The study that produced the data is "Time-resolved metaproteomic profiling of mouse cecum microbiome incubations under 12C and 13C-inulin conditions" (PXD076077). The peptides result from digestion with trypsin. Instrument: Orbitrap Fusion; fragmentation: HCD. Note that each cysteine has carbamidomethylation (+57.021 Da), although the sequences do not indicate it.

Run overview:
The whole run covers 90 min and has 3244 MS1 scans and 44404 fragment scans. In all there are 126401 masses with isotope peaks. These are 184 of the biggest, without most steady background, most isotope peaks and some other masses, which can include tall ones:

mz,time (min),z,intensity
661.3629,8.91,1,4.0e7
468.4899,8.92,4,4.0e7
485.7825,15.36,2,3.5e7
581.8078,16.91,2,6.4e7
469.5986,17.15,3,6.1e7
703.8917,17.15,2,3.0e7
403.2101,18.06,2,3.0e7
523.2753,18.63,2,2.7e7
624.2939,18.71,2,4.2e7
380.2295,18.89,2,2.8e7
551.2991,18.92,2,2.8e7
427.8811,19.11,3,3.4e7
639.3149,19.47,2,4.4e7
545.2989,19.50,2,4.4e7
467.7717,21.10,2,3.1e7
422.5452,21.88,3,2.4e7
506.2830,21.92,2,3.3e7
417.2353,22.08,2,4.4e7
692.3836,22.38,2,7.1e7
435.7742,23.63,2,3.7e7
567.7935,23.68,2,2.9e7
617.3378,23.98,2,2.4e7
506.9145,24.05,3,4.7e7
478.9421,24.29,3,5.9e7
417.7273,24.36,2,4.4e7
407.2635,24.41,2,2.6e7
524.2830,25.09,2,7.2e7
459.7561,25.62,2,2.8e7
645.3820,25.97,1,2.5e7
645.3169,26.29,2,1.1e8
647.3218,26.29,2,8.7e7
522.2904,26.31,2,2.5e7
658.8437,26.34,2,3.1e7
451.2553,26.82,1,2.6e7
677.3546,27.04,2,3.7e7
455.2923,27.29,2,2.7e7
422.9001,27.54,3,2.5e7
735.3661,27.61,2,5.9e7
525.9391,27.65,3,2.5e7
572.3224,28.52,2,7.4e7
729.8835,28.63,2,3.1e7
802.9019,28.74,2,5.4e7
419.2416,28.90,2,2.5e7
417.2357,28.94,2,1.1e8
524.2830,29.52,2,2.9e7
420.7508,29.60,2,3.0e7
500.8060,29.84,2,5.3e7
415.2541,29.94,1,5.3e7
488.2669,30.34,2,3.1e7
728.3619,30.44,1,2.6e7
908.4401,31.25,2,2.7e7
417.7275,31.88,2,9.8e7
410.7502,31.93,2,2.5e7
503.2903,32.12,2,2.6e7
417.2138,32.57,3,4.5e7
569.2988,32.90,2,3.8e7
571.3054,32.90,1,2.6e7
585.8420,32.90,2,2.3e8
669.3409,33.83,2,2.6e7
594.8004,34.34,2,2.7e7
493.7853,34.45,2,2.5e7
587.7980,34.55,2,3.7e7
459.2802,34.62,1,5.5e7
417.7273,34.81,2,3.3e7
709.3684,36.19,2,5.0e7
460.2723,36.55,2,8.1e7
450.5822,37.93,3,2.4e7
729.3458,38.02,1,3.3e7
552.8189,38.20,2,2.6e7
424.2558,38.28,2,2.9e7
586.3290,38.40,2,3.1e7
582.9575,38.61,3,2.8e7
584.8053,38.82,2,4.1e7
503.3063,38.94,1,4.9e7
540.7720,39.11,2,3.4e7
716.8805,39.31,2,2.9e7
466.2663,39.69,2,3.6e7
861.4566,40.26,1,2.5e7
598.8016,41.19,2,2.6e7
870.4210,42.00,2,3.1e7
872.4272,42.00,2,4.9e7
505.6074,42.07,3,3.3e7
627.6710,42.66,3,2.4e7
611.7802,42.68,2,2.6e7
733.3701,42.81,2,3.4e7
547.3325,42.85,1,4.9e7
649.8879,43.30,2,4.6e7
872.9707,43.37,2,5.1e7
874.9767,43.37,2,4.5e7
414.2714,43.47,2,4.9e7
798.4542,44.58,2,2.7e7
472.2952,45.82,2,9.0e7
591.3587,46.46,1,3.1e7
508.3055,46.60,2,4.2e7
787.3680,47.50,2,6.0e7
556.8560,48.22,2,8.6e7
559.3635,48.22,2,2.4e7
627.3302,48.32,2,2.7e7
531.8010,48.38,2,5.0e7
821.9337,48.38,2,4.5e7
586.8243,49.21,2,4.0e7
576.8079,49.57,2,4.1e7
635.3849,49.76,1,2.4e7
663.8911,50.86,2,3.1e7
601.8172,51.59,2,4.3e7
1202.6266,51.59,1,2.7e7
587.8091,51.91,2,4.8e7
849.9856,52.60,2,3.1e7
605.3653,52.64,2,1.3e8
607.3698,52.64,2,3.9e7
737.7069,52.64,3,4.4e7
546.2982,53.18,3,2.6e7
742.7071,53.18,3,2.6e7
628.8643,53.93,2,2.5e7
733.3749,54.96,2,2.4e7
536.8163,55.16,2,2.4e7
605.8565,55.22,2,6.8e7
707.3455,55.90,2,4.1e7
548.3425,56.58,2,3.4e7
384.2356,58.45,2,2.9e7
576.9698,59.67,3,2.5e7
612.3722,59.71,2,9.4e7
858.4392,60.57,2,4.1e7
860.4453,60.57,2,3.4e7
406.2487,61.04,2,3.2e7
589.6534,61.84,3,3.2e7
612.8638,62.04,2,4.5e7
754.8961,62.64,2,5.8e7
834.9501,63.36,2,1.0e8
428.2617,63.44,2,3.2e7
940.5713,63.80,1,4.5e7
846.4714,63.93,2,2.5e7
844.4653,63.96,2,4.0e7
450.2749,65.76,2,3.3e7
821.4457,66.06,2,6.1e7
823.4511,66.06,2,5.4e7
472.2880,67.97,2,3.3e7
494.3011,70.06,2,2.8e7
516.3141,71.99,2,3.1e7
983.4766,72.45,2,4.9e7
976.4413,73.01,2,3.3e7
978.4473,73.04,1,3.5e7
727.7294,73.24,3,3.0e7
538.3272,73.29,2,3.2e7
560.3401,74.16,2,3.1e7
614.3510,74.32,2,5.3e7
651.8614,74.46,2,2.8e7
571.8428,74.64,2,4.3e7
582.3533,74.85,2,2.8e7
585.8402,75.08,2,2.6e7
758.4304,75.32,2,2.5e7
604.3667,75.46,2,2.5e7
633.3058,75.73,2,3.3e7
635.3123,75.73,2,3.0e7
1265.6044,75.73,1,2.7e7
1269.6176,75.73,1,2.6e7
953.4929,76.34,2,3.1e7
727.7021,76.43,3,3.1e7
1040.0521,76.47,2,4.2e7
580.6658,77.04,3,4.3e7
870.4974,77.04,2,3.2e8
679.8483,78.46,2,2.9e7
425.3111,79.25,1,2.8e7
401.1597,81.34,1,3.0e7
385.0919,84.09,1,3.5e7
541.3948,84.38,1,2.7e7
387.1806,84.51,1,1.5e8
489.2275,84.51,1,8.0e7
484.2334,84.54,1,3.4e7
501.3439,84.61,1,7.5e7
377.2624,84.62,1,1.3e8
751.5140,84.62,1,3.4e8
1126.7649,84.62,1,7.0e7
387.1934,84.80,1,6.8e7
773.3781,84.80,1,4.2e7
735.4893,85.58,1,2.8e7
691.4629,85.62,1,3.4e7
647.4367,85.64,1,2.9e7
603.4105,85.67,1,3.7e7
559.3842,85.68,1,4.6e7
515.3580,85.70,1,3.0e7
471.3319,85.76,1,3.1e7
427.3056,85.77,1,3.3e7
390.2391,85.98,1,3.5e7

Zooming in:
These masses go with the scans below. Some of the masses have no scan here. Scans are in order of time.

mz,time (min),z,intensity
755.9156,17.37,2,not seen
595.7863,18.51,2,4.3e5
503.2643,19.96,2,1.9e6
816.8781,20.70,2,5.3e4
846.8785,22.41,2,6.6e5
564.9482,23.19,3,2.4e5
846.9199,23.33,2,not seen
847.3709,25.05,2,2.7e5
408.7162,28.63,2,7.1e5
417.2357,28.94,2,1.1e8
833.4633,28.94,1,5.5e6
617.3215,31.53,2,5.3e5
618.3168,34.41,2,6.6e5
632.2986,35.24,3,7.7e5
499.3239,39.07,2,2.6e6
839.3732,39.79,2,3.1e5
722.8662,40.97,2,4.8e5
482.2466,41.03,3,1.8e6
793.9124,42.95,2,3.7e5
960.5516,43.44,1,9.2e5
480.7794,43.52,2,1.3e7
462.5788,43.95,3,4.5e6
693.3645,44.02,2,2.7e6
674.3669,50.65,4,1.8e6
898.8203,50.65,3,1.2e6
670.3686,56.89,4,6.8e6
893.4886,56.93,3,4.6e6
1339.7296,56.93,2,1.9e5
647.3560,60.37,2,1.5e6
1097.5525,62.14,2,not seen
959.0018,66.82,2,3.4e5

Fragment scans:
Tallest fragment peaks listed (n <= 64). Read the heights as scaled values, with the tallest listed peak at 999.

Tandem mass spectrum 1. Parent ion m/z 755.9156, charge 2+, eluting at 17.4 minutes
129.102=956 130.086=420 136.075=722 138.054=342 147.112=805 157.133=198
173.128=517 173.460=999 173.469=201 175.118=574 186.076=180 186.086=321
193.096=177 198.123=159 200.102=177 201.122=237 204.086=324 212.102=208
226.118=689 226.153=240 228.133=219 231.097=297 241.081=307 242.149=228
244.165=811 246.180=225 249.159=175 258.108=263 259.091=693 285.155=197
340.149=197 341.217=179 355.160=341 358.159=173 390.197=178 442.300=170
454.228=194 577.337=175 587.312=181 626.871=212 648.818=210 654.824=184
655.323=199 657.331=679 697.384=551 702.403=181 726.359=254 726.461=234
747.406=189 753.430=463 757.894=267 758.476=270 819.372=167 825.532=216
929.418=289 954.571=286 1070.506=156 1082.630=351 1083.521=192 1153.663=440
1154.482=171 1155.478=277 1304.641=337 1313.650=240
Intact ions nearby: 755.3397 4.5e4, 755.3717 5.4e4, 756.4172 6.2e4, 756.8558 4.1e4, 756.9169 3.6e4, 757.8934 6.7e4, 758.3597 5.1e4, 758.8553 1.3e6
ID: EEVAQEVQRPVVK [confident]
Ion assignments: 129.102 = y1-H2O; 130.086 = y1-NH3; 147.112 = y1; 231.097 = a2; 241.081 = b2-H2O; 246.180 = y2; 259.091 = b2; 340.149 = b3-H2O; 358.159 = b3; 442.300 = y4; 577.337 = y10++; 626.871 = y11++; 726.461 = y6; 747.406 = parent-NH3++; 825.532 = y7; 954.571 = y8; 1082.630 = y9; 1153.663 = y10

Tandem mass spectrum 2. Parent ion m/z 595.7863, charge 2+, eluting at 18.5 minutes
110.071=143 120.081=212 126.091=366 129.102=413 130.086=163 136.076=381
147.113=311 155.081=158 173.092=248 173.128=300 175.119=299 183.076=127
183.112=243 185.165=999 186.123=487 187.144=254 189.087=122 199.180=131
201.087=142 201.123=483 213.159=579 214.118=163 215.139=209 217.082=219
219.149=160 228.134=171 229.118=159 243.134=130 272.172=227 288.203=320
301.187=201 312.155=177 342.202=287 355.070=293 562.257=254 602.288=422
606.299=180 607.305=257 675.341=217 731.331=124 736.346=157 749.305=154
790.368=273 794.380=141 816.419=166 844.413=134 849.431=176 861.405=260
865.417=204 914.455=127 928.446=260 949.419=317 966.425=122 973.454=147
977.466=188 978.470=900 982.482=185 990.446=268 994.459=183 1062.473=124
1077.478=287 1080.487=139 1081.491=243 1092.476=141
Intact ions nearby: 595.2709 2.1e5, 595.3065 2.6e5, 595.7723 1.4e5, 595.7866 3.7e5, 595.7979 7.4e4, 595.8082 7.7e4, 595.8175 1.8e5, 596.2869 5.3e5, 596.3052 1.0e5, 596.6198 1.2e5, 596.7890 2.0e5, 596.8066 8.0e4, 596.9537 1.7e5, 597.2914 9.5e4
ID: ISEADINDASR [confident]
Ion assignments: 173.128 = a2; 175.119 = y1; 183.112 = b2-H2O; 201.123 = b2; 312.155 = b3-H2O; 562.257 = y5; 675.341 = y6; 790.368 = y7; 861.405 = y8; 990.446 = y9; 1077.478 = y10

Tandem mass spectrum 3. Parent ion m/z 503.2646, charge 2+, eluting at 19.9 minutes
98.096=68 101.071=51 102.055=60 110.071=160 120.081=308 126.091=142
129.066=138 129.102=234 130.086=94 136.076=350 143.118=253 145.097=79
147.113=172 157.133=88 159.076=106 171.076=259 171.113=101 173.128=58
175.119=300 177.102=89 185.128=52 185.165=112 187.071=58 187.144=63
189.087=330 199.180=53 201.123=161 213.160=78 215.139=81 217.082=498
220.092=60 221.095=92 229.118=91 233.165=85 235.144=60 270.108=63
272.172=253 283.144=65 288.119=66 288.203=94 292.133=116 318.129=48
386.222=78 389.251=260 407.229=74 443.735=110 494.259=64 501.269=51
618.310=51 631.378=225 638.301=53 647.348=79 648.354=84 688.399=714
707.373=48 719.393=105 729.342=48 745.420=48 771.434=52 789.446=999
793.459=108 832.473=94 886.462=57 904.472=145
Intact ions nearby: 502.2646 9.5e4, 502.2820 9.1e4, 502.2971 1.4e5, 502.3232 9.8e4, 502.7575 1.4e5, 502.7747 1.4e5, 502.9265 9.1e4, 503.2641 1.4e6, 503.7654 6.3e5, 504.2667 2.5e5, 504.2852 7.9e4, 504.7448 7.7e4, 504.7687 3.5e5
ID: TDTGELTIR [confident]
Ion assignments: 102.055 = imm(E); 159.076 = internal-TG; 175.119 = y1; 187.071 = internal-GE; 187.144 = internal-LT-CO; 189.087 = a2; 215.139 = internal-LT; 217.082 = b2; 270.108 = internal-TGE-H2O; 288.119 = internal-TGE; 288.203 = y2; 318.129 = b3; 386.222 = y7-H2O++; 389.251 = y3; 443.735 = y8-H2O++; 494.259 = parent-H2O++; 631.378 = y5; 688.399 = y6; 771.434 = y7-H2O; 789.446 = y7; 886.462 = y8-H2O; 904.472 = y8

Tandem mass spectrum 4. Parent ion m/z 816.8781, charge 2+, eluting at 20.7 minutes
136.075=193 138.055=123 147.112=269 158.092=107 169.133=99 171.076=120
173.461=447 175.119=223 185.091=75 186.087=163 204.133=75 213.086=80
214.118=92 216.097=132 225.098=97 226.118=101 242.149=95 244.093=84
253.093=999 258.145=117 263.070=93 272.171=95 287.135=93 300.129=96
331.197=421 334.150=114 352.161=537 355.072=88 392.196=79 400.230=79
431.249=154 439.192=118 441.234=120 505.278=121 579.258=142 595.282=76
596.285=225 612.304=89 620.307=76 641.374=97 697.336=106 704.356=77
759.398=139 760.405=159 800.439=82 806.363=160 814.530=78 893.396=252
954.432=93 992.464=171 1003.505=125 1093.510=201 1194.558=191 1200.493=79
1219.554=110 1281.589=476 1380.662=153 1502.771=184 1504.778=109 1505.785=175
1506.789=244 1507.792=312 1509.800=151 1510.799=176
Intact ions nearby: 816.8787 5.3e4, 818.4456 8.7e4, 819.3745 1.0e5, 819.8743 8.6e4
ID: DHVSTTVSPMCGVSR [confident]
Ion assignments: 158.092 = y1-NH3; 175.119 = y1; 225.098 = a2; 253.093 = b2; 334.150 = b3-H2O; 352.161 = b3; 400.230 = y4-H2O; 439.192 = b4; 806.363 = y7; 893.396 = y8; 992.464 = y9; 1093.510 = y10; 1194.558 = y11; 1281.589 = y12; 1380.662 = y13

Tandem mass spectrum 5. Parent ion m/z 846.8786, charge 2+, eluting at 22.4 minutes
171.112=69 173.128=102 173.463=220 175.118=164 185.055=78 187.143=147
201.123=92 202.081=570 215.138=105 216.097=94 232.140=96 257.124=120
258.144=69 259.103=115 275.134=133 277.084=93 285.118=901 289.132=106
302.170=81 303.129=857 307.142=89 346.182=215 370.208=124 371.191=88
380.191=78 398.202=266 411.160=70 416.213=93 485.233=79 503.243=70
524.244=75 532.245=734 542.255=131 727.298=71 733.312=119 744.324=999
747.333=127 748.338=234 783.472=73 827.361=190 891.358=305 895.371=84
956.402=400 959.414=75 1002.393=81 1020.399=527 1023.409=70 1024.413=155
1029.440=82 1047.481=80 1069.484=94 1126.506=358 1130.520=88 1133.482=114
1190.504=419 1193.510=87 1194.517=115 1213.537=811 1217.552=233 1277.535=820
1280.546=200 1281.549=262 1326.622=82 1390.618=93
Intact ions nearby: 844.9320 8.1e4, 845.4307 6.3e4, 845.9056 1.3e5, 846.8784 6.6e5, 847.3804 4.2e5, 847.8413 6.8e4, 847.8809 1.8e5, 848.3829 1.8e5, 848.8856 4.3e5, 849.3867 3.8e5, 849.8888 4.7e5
ID: SNTISGIEM(+15.99)PDGENGR [confident]
Ion assignments: 171.112 = internal-GI; 173.128 = internal-IS-CO; 175.118 = y1; 185.055 = b2-NH3; 187.143 = internal-TI-CO; 201.123 = internal-IS; 202.081 = b2; 215.138 = internal-TI; 216.097 = internal-NT; 232.140 = y2; 258.144 = internal-ISG; 275.134 = a3; 277.084 = internal-EM(+15.99); 285.118 = b3-H2O; 302.170 = internal-TIS; 303.129 = b3; 346.182 = y3; 398.202 = b4-H2O; 416.213 = b4; 485.233 = b5-H2O; 503.243 = b5; 532.245 = y5; 542.255 = b6-H2O; 727.298 = y7-NH3; 744.324 = y7; 827.361 = y8-CH4SO; 891.358 = y8; 956.402 = y9-CH4SO; 1002.393 = y9-H2O; 1020.399 = y9; 1069.484 = y10-CH4SO; 1126.506 = y11-CH4SO; 1133.482 = y10; 1190.504 = y11; 1213.537 = y12-CH4SO; 1277.535 = y12; 1326.622 = y13-CH4SO; 1390.618 = y13

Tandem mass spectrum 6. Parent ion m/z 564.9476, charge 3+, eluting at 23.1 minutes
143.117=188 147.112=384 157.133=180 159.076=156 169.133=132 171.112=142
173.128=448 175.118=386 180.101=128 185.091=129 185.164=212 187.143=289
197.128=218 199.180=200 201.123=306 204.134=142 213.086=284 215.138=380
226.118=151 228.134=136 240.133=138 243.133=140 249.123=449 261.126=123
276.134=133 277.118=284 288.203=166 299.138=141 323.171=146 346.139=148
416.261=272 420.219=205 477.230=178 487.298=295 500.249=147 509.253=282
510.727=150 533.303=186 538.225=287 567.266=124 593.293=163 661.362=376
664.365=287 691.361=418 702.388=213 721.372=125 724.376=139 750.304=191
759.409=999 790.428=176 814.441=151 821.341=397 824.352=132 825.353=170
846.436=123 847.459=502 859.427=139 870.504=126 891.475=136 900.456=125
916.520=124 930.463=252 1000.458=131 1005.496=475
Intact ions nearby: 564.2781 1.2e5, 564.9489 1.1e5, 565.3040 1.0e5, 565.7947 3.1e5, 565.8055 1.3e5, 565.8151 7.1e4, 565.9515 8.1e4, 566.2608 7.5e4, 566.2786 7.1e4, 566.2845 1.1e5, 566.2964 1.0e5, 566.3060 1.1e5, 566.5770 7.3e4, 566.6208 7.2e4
ID: HTSPDPDAIGSQAGLAR [confident]
Ion assignments: 175.118 = y1; 416.261 = y4; 487.298 = y5; 538.225 = b5; 702.388 = y7; 750.304 = b7; 759.409 = y8; 821.341 = b8

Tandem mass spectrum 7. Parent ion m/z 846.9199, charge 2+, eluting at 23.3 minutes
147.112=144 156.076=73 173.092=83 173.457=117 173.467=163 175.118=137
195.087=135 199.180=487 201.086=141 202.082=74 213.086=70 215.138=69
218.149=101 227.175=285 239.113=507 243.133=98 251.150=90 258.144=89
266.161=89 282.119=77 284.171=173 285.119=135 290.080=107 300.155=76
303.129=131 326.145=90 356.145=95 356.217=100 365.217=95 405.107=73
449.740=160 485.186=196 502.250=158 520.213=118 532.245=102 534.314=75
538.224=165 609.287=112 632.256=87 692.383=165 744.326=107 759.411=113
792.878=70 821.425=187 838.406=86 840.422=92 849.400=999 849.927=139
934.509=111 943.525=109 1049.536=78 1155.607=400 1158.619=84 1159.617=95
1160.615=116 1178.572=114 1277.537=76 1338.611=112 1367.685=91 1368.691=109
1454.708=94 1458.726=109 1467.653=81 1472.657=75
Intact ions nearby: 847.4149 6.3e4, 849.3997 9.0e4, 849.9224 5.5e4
Same neutral mass as scan 6, at another charge and at about the same time. Recurring here: scan 6's b5, y1 and y8.
ID: HTSPDPDAIGSQAGLAR [fairly confident]
Ion assignments: 175.118 = y1; 239.113 = b2; 258.144 = internal-IGS; 300.155 = internal-DAI; 326.145 = b3; 520.213 = b5-H2O; 538.224 = b5; 609.287 = internal-PDPDAI; 759.411 = y8; 838.406 = parent-NH3++; 943.525 = y10; 1155.607 = y12; 1367.685 = y14; 1368.691 = y14 iso1; 1454.708 = y15

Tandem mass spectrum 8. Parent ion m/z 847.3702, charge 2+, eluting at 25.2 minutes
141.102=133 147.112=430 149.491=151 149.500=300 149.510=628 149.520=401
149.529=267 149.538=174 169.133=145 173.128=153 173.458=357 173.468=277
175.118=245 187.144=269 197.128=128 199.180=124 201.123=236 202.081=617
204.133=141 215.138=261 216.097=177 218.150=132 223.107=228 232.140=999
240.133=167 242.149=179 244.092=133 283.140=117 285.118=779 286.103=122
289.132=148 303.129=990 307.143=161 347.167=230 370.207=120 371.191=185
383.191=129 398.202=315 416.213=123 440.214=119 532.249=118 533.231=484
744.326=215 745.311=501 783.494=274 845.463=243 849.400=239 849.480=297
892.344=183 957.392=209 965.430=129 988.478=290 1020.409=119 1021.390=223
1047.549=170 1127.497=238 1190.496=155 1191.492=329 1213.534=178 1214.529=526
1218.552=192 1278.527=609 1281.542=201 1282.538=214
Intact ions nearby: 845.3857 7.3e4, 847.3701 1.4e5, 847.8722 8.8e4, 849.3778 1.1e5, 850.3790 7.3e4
Against scan 5, the neutral mass is about 0.98 Da heavier. Shared peaks include scan 5's b2, b3, b4, y1 and y2. Shifted by that mass: that scan's y3 to 347.167, y5 to 533.231, y7 to 745.311, y8 to 892.344, y9 to 1021.390.
ID: SNTISGIEM(+15.99)PDGEN(+0.98)GR [confident]
Ion assignments: 173.128 = internal-IS-CO; 175.118 = y1; 187.144 = internal-TI-CO; 197.128 = internal-TI-H2O; 201.123 = internal-IS; 202.081 = b2; 215.138 = internal-TI; 216.097 = internal-NT; 232.140 = y2; 285.118 = b3-H2O; 286.103 = b3-NH3; 303.129 = b3; 347.167 = y3; 398.202 = b4-H2O; 416.213 = b4; 533.231 = y5; 745.311 = y7; 892.344 = y8; 957.392 = y9-CH4SO; 1021.390 = y9; 1127.497 = y11-CH4SO; 1191.492 = y11; 1214.529 = y12-CH4SO; 1278.527 = y12

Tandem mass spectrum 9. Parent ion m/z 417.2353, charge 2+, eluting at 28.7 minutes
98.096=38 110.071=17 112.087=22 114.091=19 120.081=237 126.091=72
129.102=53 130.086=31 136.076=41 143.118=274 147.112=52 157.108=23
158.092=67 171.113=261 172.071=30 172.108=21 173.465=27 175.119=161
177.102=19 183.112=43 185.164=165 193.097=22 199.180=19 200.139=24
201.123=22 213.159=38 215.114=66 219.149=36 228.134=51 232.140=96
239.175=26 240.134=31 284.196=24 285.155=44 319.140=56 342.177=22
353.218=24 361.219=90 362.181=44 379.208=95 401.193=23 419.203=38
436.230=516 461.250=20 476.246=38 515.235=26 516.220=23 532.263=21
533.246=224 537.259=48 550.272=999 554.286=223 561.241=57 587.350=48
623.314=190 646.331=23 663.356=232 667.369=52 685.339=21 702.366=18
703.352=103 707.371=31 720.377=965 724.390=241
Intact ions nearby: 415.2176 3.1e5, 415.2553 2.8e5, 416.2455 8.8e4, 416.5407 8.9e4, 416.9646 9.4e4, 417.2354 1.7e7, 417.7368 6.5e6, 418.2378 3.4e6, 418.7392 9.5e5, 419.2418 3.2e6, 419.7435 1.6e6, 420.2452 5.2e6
ID: IGINGFGR [confident]
Ion assignments: 112.087 = imm(R-NH3); 120.081 = imm(F); 143.118 = a2; 157.108 = y1-H2O; 158.092 = y1-NH3; 171.113 = b2; 172.071 = internal-NG; 175.119 = y1; 200.139 = internal-IN-CO; 215.114 = y2-NH3; 228.134 = internal-IN; 232.140 = y2; 284.196 = b3; 285.155 = internal-GIN; 319.140 = internal-NGF; 342.177 = internal-GING; 362.181 = y3-NH3; 379.208 = y3; 419.203 = y4-NH3; 436.230 = y4; 533.246 = y5-NH3; 550.272 = y5; 646.331 = y6-NH3; 663.356 = y6; 703.352 = y7-NH3; 720.377 = y7

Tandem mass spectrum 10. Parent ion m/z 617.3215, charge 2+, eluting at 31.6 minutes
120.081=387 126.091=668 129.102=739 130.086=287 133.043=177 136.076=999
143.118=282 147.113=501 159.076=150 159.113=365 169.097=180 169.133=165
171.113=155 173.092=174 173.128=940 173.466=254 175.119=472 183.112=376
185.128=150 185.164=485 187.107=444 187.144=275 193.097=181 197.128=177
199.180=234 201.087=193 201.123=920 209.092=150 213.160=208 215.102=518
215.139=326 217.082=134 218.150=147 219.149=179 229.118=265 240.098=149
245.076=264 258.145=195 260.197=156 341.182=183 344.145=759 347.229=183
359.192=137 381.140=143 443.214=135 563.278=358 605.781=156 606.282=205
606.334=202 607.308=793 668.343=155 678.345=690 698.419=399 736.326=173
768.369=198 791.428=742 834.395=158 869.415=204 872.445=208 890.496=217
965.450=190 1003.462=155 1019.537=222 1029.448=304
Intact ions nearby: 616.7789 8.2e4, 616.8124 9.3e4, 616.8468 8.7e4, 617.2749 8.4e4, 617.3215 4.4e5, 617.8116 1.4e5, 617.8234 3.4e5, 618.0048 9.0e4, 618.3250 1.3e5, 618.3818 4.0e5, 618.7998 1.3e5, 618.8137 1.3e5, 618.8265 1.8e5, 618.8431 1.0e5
ID: VDEVLAPYAEK [confident]
Ion assignments: 129.102 = y1-H2O; 130.086 = y1-NH3; 136.076 = imm(Y); 147.113 = y1; 187.107 = a2; 215.102 = b2; 258.145 = y2-H2O; 344.145 = b3; 443.214 = b4; 607.308 = y5; 678.345 = y6; 791.428 = y7; 890.496 = y8; 1019.537 = y9

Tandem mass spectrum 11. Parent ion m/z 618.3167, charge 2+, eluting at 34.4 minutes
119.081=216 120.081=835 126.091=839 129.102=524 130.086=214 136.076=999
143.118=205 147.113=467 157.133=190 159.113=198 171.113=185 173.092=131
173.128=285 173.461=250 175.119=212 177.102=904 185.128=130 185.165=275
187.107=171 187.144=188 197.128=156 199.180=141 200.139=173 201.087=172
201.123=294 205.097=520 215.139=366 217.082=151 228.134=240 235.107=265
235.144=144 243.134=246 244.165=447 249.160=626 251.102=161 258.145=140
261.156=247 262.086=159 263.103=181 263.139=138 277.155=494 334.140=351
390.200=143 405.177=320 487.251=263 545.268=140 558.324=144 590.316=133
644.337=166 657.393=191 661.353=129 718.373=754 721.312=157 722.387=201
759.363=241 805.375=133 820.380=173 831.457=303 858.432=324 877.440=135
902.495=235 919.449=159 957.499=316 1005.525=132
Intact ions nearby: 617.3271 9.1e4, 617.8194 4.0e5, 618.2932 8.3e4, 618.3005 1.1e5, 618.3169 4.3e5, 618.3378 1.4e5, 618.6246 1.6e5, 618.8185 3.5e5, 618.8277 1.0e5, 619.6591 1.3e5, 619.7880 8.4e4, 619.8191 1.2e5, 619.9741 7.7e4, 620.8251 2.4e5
ID: GFEALGATVENK [confident]
Ion assignments: 120.081 = imm(F); 129.102 = y1-H2O; 130.086 = y1-NH3; 147.113 = y1; 177.102 = a2; 205.097 = b2; 261.156 = y2; 334.140 = b3; 390.200 = y3; 405.177 = b4; 590.316 = y5; 661.353 = y6; 718.373 = y7; 831.457 = y8; 902.495 = y9

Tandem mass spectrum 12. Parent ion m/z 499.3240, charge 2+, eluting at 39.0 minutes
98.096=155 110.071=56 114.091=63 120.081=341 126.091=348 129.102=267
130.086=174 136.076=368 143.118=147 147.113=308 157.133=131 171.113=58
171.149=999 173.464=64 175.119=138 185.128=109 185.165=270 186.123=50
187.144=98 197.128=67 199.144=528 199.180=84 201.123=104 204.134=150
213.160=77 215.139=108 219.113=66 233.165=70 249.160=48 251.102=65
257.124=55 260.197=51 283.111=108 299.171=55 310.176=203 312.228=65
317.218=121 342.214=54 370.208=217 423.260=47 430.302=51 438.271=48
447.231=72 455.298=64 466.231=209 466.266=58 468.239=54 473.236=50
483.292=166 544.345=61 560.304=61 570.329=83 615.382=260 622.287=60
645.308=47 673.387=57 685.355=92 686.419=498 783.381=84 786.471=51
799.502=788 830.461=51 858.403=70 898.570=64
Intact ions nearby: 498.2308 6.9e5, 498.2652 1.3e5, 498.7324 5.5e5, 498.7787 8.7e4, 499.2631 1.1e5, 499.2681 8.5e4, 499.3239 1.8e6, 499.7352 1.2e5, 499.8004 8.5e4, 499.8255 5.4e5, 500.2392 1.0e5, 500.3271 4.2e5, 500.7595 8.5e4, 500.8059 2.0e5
ID: VVIAANLIGK [confident]
Ion assignments: 129.102 = y1-H2O; 130.086 = y1-NH3; 143.118 = internal-IG-CO; 147.113 = y1; 157.133 = internal-IA-CO; 171.113 = internal-IG; 171.149 = a2; 185.128 = internal-IA; 185.165 = internal-VI-CO; 186.123 = y2-H2O; 199.144 = b2; 204.134 = y2; 213.160 = internal-VI; 257.124 = internal-AAN; 299.171 = internal-ANL; 312.228 = b3; 317.218 = y3; 370.208 = internal-IAAN; 430.302 = y4; 544.345 = y5; 615.382 = y6; 686.419 = y7; 799.502 = y8; 898.570 = y9

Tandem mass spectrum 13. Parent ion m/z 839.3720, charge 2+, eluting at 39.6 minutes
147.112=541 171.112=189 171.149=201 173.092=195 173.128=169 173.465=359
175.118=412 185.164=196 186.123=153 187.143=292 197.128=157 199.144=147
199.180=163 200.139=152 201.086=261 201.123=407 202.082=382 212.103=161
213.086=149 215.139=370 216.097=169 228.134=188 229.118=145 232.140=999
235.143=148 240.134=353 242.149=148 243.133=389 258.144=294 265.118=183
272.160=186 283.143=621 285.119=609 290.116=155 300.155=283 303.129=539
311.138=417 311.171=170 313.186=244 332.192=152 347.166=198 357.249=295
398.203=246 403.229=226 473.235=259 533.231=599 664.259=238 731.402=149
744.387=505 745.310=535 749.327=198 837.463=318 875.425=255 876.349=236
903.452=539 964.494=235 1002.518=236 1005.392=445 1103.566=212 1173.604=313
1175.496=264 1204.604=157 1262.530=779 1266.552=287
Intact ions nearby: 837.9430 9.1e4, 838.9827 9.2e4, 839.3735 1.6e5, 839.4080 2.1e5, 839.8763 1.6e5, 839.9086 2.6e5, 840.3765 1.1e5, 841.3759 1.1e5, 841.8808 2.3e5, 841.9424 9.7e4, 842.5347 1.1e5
Against scan 8, the neutral mass is about 16.00 Da lighter. Recurring here: scan 8's b2, b3, y1, y2, y3, y5 and y7. Moved by the same mass: that scan's y8 to 876.349, y9 to 1005.392, y11 to 1175.496, y12 to 1262.530.
ID: SNTISGIEMPDGEN(+0.98)GR [confident]
Ion assignments: 175.118 = y1; 202.082 = b2; 232.140 = y2; 240.134 = internal-ISG-H2O; 258.144 = internal-ISG; 285.119 = b3-H2O; 300.155 = internal-GIE; 303.129 = b3; 347.166 = y3; 398.203 = b4-H2O; 533.231 = y5; 745.310 = y7; 876.349 = y8; 1005.392 = y9; 1175.496 = y11; 1262.530 = y12

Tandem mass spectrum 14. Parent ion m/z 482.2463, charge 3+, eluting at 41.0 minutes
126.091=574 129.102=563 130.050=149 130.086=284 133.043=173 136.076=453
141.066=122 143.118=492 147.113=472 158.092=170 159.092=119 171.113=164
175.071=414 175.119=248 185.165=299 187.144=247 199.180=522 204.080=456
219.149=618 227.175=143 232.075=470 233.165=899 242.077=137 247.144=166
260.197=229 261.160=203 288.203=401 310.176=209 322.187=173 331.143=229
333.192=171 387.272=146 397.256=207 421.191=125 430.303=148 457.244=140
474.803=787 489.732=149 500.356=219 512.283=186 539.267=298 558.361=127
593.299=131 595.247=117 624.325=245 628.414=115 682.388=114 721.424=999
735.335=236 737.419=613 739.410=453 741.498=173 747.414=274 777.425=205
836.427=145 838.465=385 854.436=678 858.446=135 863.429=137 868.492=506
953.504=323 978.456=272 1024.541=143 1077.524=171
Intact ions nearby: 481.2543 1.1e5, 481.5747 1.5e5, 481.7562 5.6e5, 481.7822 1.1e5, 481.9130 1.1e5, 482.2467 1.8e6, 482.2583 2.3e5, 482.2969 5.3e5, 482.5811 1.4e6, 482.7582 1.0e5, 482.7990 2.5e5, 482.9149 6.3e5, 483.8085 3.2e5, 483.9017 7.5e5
ID: FLCAVDGGLDHIK [confident]
Ion assignments: 129.102 = y1-H2O; 130.086 = y1-NH3; 133.043 = imm(C(cam)); 147.113 = y1; 233.165 = a2; 260.197 = y2; 261.160 = b2; 331.143 = internal-CAV; 397.256 = y3; 421.191 = b3; 512.283 = y4; 682.388 = y6; 739.410 = y7; 836.427 = y8-H2O; 854.436 = y8; 953.504 = y9; 1024.541 = y10

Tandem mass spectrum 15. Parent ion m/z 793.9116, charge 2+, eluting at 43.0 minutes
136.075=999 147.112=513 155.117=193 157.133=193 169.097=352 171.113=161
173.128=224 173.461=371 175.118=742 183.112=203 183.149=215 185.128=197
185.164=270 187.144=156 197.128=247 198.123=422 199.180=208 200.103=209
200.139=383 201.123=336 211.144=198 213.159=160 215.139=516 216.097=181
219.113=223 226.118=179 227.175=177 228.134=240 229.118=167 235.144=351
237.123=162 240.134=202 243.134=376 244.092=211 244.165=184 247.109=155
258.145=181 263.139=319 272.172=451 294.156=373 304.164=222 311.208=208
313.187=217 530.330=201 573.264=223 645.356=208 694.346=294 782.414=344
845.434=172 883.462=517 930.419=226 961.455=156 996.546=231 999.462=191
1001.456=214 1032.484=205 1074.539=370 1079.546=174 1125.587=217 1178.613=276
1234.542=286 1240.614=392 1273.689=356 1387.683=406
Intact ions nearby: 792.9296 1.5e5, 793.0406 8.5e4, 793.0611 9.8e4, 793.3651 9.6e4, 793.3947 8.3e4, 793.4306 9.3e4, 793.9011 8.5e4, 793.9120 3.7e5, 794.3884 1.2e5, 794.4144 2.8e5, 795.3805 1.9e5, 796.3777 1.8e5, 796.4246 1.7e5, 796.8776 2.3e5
ID: AKFDELTHDLVE(+14.02)R [leaning]; else AKFDELTHD(+14.02)LVER [doubtful]
The site of the modification is ambiguous.
Ion assignments, assuming the first: 175.118 = y1; 183.112 = b2-NH3; 200.139 = b2; 530.330 = y4; 573.264 = b5-H2O; 645.356 = y5; 694.346 = y11++; 782.414 = y6; 883.462 = y7; 996.546 = y8; 1125.587 = y9; 1240.614 = y10; 1387.683 = y11

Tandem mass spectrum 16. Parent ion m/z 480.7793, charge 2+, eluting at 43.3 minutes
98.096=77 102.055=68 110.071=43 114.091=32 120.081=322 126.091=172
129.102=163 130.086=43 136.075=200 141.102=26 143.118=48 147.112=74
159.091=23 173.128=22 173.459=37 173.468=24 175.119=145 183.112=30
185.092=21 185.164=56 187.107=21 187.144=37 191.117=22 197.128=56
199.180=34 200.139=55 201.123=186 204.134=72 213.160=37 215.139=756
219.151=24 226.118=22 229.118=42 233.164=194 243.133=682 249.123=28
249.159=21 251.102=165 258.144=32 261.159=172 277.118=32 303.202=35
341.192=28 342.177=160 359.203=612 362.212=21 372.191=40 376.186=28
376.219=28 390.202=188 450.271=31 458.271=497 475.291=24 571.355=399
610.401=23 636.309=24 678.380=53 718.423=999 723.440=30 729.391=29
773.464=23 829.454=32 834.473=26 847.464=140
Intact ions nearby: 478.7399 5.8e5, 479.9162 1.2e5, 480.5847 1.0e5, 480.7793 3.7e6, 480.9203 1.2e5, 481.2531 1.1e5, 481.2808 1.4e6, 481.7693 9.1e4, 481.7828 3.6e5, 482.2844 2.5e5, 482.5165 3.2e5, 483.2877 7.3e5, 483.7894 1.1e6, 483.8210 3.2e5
ID: LEFLVPSR [confident]
Ion assignments: 102.055 = imm(E); 120.081 = imm(F); 175.119 = y1; 185.092 = internal-PS; 185.164 = internal-LV-CO; 197.128 = internal-VP; 213.160 = internal-LV; 215.139 = a2; 233.164 = internal-FL-CO; 243.133 = b2; 249.123 = internal-EF-CO; 261.159 = internal-FL; 277.118 = internal-EF; 341.192 = y3-H2O; 342.177 = y3-NH3; 359.203 = y3; 372.191 = b3-H2O; 390.202 = b3; 458.271 = y4; 571.355 = y5; 718.423 = y6; 829.454 = y7-H2O; 847.464 = y7

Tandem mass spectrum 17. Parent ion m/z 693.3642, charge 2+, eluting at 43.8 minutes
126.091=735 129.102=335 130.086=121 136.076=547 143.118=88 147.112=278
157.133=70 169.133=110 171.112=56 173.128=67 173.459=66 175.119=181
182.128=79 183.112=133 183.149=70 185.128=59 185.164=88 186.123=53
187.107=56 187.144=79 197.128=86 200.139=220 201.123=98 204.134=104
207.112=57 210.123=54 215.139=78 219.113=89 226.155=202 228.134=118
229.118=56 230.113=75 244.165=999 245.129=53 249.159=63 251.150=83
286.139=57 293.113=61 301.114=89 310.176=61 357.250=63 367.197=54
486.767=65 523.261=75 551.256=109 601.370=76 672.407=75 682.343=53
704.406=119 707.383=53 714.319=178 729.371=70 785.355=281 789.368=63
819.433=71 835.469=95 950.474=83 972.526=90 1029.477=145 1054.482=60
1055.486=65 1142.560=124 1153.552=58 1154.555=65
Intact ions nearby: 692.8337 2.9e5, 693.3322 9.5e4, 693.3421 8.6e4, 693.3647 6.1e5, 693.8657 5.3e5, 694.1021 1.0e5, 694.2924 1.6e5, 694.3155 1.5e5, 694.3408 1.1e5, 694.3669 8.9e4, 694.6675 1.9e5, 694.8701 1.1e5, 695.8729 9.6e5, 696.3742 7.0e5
ID: DGQLHYAPFLPK [confident]
Ion assignments: 129.102 = y1-H2O; 130.086 = y1-NH3; 136.076 = imm(Y); 147.112 = y1; 226.155 = y2-H2O; 244.165 = y2; 245.129 = internal-PF; 251.150 = internal-LH; 301.114 = b3; 357.250 = y3; 486.767 = y8++; 523.261 = a5; 551.256 = b5; 601.370 = y5; 672.407 = y6; 714.319 = b6; 785.355 = b7; 835.469 = y7; 972.526 = y8; 1029.477 = b9; 1142.560 = b10

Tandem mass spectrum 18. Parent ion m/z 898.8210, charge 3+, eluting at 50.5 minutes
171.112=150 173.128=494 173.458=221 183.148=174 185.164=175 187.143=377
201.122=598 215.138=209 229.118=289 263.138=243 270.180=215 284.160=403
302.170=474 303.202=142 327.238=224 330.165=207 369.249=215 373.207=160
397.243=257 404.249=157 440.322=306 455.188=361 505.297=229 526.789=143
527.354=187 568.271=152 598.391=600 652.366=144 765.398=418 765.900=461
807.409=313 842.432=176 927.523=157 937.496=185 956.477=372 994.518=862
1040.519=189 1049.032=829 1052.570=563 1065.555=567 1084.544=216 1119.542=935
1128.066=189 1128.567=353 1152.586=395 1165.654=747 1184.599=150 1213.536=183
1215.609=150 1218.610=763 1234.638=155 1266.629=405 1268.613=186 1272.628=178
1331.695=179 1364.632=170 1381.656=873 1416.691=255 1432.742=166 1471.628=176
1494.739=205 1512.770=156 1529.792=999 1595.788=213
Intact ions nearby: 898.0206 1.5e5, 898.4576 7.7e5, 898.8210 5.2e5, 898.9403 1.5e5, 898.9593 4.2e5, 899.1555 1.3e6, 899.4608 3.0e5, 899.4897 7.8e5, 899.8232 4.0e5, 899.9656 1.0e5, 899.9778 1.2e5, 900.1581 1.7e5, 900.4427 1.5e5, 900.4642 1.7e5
ID: unidentified

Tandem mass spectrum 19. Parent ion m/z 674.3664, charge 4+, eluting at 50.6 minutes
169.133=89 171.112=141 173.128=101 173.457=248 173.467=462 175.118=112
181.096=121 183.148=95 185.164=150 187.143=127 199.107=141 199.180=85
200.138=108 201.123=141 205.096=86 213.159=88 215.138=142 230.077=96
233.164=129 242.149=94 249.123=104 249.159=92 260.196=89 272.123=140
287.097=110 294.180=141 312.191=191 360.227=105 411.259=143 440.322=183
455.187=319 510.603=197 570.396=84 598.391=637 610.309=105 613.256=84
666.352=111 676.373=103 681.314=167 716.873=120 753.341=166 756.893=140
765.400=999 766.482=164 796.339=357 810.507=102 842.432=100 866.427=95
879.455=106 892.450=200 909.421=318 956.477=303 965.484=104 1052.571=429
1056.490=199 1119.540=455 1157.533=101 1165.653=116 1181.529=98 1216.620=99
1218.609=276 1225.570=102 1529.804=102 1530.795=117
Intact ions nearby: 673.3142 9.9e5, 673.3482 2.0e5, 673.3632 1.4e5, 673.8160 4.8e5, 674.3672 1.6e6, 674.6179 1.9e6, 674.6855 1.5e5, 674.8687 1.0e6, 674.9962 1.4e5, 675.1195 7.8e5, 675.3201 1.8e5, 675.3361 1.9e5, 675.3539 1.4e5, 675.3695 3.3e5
ID: not identified

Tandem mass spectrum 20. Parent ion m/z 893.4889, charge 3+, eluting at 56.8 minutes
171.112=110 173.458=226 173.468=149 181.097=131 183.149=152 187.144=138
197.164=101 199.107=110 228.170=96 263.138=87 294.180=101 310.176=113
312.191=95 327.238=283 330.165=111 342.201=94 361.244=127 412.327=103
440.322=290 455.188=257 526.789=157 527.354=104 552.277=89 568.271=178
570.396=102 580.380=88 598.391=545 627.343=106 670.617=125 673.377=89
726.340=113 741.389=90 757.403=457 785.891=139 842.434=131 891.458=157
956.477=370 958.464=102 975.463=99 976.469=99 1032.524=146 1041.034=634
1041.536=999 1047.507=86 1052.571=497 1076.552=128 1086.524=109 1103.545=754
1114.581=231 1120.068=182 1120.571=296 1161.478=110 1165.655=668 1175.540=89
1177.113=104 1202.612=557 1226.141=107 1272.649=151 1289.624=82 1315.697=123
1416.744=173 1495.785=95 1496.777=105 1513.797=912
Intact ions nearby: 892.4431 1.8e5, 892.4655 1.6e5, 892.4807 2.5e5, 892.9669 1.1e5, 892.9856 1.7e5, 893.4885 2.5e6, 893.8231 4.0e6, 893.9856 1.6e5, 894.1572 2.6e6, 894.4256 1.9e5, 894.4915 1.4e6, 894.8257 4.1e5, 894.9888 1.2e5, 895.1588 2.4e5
ID: KVVISAPAGNDLPTIVFNTNHETLK [confident]
Ion assignments: 171.112 = internal-PT-CO; 181.097 = internal-PT-H2O; 199.107 = internal-PT; 228.170 = b2; 294.180 = internal-LPT-H2O; 312.191 = internal-LPT; 327.238 = b3; 361.244 = y3; 412.327 = a4; 440.322 = b4; 455.188 = internal-PAGND; 526.789 = b11++; 527.354 = b5; 552.277 = y9++; 568.271 = internal-PAGNDL; 570.396 = a6; 580.380 = b6-H2O; 598.391 = b6; 627.343 = y5; 673.377 = b14-H2O++; 741.389 = y6; 757.403 = y13++; 842.434 = y7; 956.477 = y8; 1032.524 = y19-NH3++; 1041.034 = y19++; 1041.536 = y19++ iso1; 1052.571 = b11; 1076.552 = y20++; 1086.524 = y9-NH3; 1103.545 = y9; 1120.068 = y21++; 1120.571 = y21++ iso1; 1165.655 = b12; 1202.612 = y10; 1226.141 = y23++; 1315.697 = y11; 1416.744 = y12; 1495.785 = y13-H2O; 1496.777 = y13-NH3; 1513.797 = y13

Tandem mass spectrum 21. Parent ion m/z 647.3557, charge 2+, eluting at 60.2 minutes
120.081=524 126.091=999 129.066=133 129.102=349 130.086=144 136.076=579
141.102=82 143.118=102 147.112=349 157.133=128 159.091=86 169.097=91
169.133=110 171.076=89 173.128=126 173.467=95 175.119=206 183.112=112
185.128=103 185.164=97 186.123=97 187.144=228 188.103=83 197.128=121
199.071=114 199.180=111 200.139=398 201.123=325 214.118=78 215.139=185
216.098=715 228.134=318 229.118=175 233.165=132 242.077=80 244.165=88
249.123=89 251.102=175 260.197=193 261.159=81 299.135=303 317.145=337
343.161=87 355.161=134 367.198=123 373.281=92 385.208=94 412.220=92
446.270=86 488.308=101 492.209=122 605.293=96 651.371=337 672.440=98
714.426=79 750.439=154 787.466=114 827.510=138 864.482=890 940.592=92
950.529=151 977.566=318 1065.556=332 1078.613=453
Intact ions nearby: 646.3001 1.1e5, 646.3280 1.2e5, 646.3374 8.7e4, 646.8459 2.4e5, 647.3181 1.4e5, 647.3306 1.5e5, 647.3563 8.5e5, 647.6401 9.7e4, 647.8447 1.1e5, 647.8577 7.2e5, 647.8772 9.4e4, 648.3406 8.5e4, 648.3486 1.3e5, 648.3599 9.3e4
ID: TNTINVYDILK [confident]
Ion assignments: 129.102 = y1-H2O; 130.086 = y1-NH3; 136.076 = imm(Y); 147.112 = y1; 186.123 = internal-NV-CO; 187.144 = internal-TI-CO; 188.103 = a2; 197.128 = internal-TI-H2O; 199.071 = b2-NH3; 200.139 = internal-IN-CO; 201.123 = internal-DI-CO; 214.118 = internal-NV; 215.139 = internal-TI; 216.098 = b2; 228.134 = internal-IN; 229.118 = internal-DI; 260.197 = y2; 299.135 = b3-H2O; 317.145 = b3; 373.281 = y3; 412.220 = b4-H2O; 488.308 = y4; 492.209 = internal-NVYD; 651.371 = y5; 750.439 = y6; 864.482 = y7; 977.566 = y8; 1078.613 = y9

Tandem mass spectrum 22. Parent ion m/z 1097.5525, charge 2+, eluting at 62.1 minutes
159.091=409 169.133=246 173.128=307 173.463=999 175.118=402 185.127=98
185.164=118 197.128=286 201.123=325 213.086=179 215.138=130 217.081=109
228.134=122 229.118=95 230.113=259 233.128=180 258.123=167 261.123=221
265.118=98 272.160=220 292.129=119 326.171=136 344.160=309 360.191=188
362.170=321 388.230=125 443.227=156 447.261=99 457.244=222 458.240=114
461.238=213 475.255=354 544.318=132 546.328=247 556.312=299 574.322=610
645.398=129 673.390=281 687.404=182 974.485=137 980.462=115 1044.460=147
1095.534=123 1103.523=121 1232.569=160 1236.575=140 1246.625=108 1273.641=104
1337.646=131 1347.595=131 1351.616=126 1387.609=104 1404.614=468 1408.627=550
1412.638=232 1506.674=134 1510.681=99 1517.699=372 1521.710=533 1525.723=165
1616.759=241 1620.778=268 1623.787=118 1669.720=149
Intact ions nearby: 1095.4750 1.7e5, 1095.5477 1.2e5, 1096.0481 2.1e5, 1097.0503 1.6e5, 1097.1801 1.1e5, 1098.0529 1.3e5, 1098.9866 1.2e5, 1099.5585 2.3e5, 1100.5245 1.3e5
ID: VPYTLVLGDDEM(+15.99)NANGVNVR with an M+2 precursor [tentative]; else VPYTLVLGDDEM(+15.99)NAN(+0.98)GVNVR with an M+1 precursor [doubtful]
Deamidation and a 13C precursor both add about 1 Da.
Ion assignments, assuming the first: 169.133 = a2; 175.118 = y1; 197.128 = b2; 344.160 = internal-PYT-H2O; 360.191 = b3; 362.170 = internal-PYT; 388.230 = y3; 443.227 = b4-H2O; 461.238 = b4; 475.255 = internal-PYTL; 544.318 = y5; 546.328 = a5; 556.312 = b5-H2O; 574.322 = b5; 645.398 = a6; 673.390 = b6; 687.404 = internal-PYTLVL

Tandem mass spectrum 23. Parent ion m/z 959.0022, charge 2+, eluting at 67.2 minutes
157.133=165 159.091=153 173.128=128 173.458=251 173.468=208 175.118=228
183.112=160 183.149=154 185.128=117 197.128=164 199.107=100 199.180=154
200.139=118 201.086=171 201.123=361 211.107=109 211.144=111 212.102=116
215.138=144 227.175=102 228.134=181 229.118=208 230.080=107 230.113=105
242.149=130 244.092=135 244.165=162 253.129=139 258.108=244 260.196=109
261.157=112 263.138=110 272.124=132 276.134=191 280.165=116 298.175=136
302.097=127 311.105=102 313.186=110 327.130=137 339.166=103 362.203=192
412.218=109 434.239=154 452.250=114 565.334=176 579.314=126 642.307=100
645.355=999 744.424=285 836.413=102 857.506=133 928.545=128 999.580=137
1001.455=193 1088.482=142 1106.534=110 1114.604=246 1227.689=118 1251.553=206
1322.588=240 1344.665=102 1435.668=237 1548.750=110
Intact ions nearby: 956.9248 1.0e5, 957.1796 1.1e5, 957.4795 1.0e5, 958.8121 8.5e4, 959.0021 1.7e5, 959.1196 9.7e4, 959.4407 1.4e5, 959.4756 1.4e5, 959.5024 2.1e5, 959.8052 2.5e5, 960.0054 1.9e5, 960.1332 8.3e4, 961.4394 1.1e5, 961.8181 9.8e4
ID: LDGEFQLDAAIVPSVGASK [confident]
Ion assignments: 201.123 = a2; 211.107 = b2-H2O; 228.134 = internal-VGA; 229.118 = b2; 258.108 = internal-DAA; 302.097 = internal-DGE; 362.203 = y4; 412.218 = internal-PSVGA; 645.355 = y7; 744.424 = y8; 857.506 = y9; 928.545 = y10; 999.580 = y11; 1114.604 = y12; 1227.689 = y13

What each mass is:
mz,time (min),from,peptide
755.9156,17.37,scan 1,EEVAQEVQRPVVK
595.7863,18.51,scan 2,ISEADINDASR
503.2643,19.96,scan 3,TDTGELTIR
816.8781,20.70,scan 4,DHVSTTVSPMCGVSR
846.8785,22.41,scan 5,SNTISGIEM(+15.99)PDGENGR
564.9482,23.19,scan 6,HTSPDPDAIGSQAGLAR
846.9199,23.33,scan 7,HTSPDPDAIGSQAGLAR
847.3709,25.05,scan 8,SNTISGIEM(+15.99)PDGEN(+0.98)GR
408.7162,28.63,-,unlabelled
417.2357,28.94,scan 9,IGINGFGR
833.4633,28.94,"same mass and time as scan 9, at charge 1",IGINGFGR
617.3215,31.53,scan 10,VDEVLAPYAEK
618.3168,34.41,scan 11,GFEALGATVENK
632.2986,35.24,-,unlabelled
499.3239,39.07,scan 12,VVIAANLIGK
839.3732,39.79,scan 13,SNTISGIEMPDGEN(+0.98)GR
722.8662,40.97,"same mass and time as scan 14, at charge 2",FLCAVDGGLDHIK
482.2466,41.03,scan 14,FLCAVDGGLDHIK
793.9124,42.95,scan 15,AKFDELTHDLVE(+14.02)R (uncertain)
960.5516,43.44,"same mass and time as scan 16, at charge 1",LEFLVPSR
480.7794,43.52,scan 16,LEFLVPSR
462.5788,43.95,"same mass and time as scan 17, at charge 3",DGQLHYAPFLPK
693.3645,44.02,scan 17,DGQLHYAPFLPK
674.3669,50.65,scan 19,unlabelled
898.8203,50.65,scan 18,unlabelled
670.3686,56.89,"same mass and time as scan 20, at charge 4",KVVISAPAGNDLPTIVFNTNHETLK
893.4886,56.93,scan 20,KVVISAPAGNDLPTIVFNTNHETLK
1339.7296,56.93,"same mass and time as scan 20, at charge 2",KVVISAPAGNDLPTIVFNTNHETLK
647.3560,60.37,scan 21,TNTINVYDILK
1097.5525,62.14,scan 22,VPYTLVLGDDEM(+15.99)NANGVNVR with an M+2 precursor (uncertain)
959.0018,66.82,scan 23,LDGEFQLDAAIVPSVGASK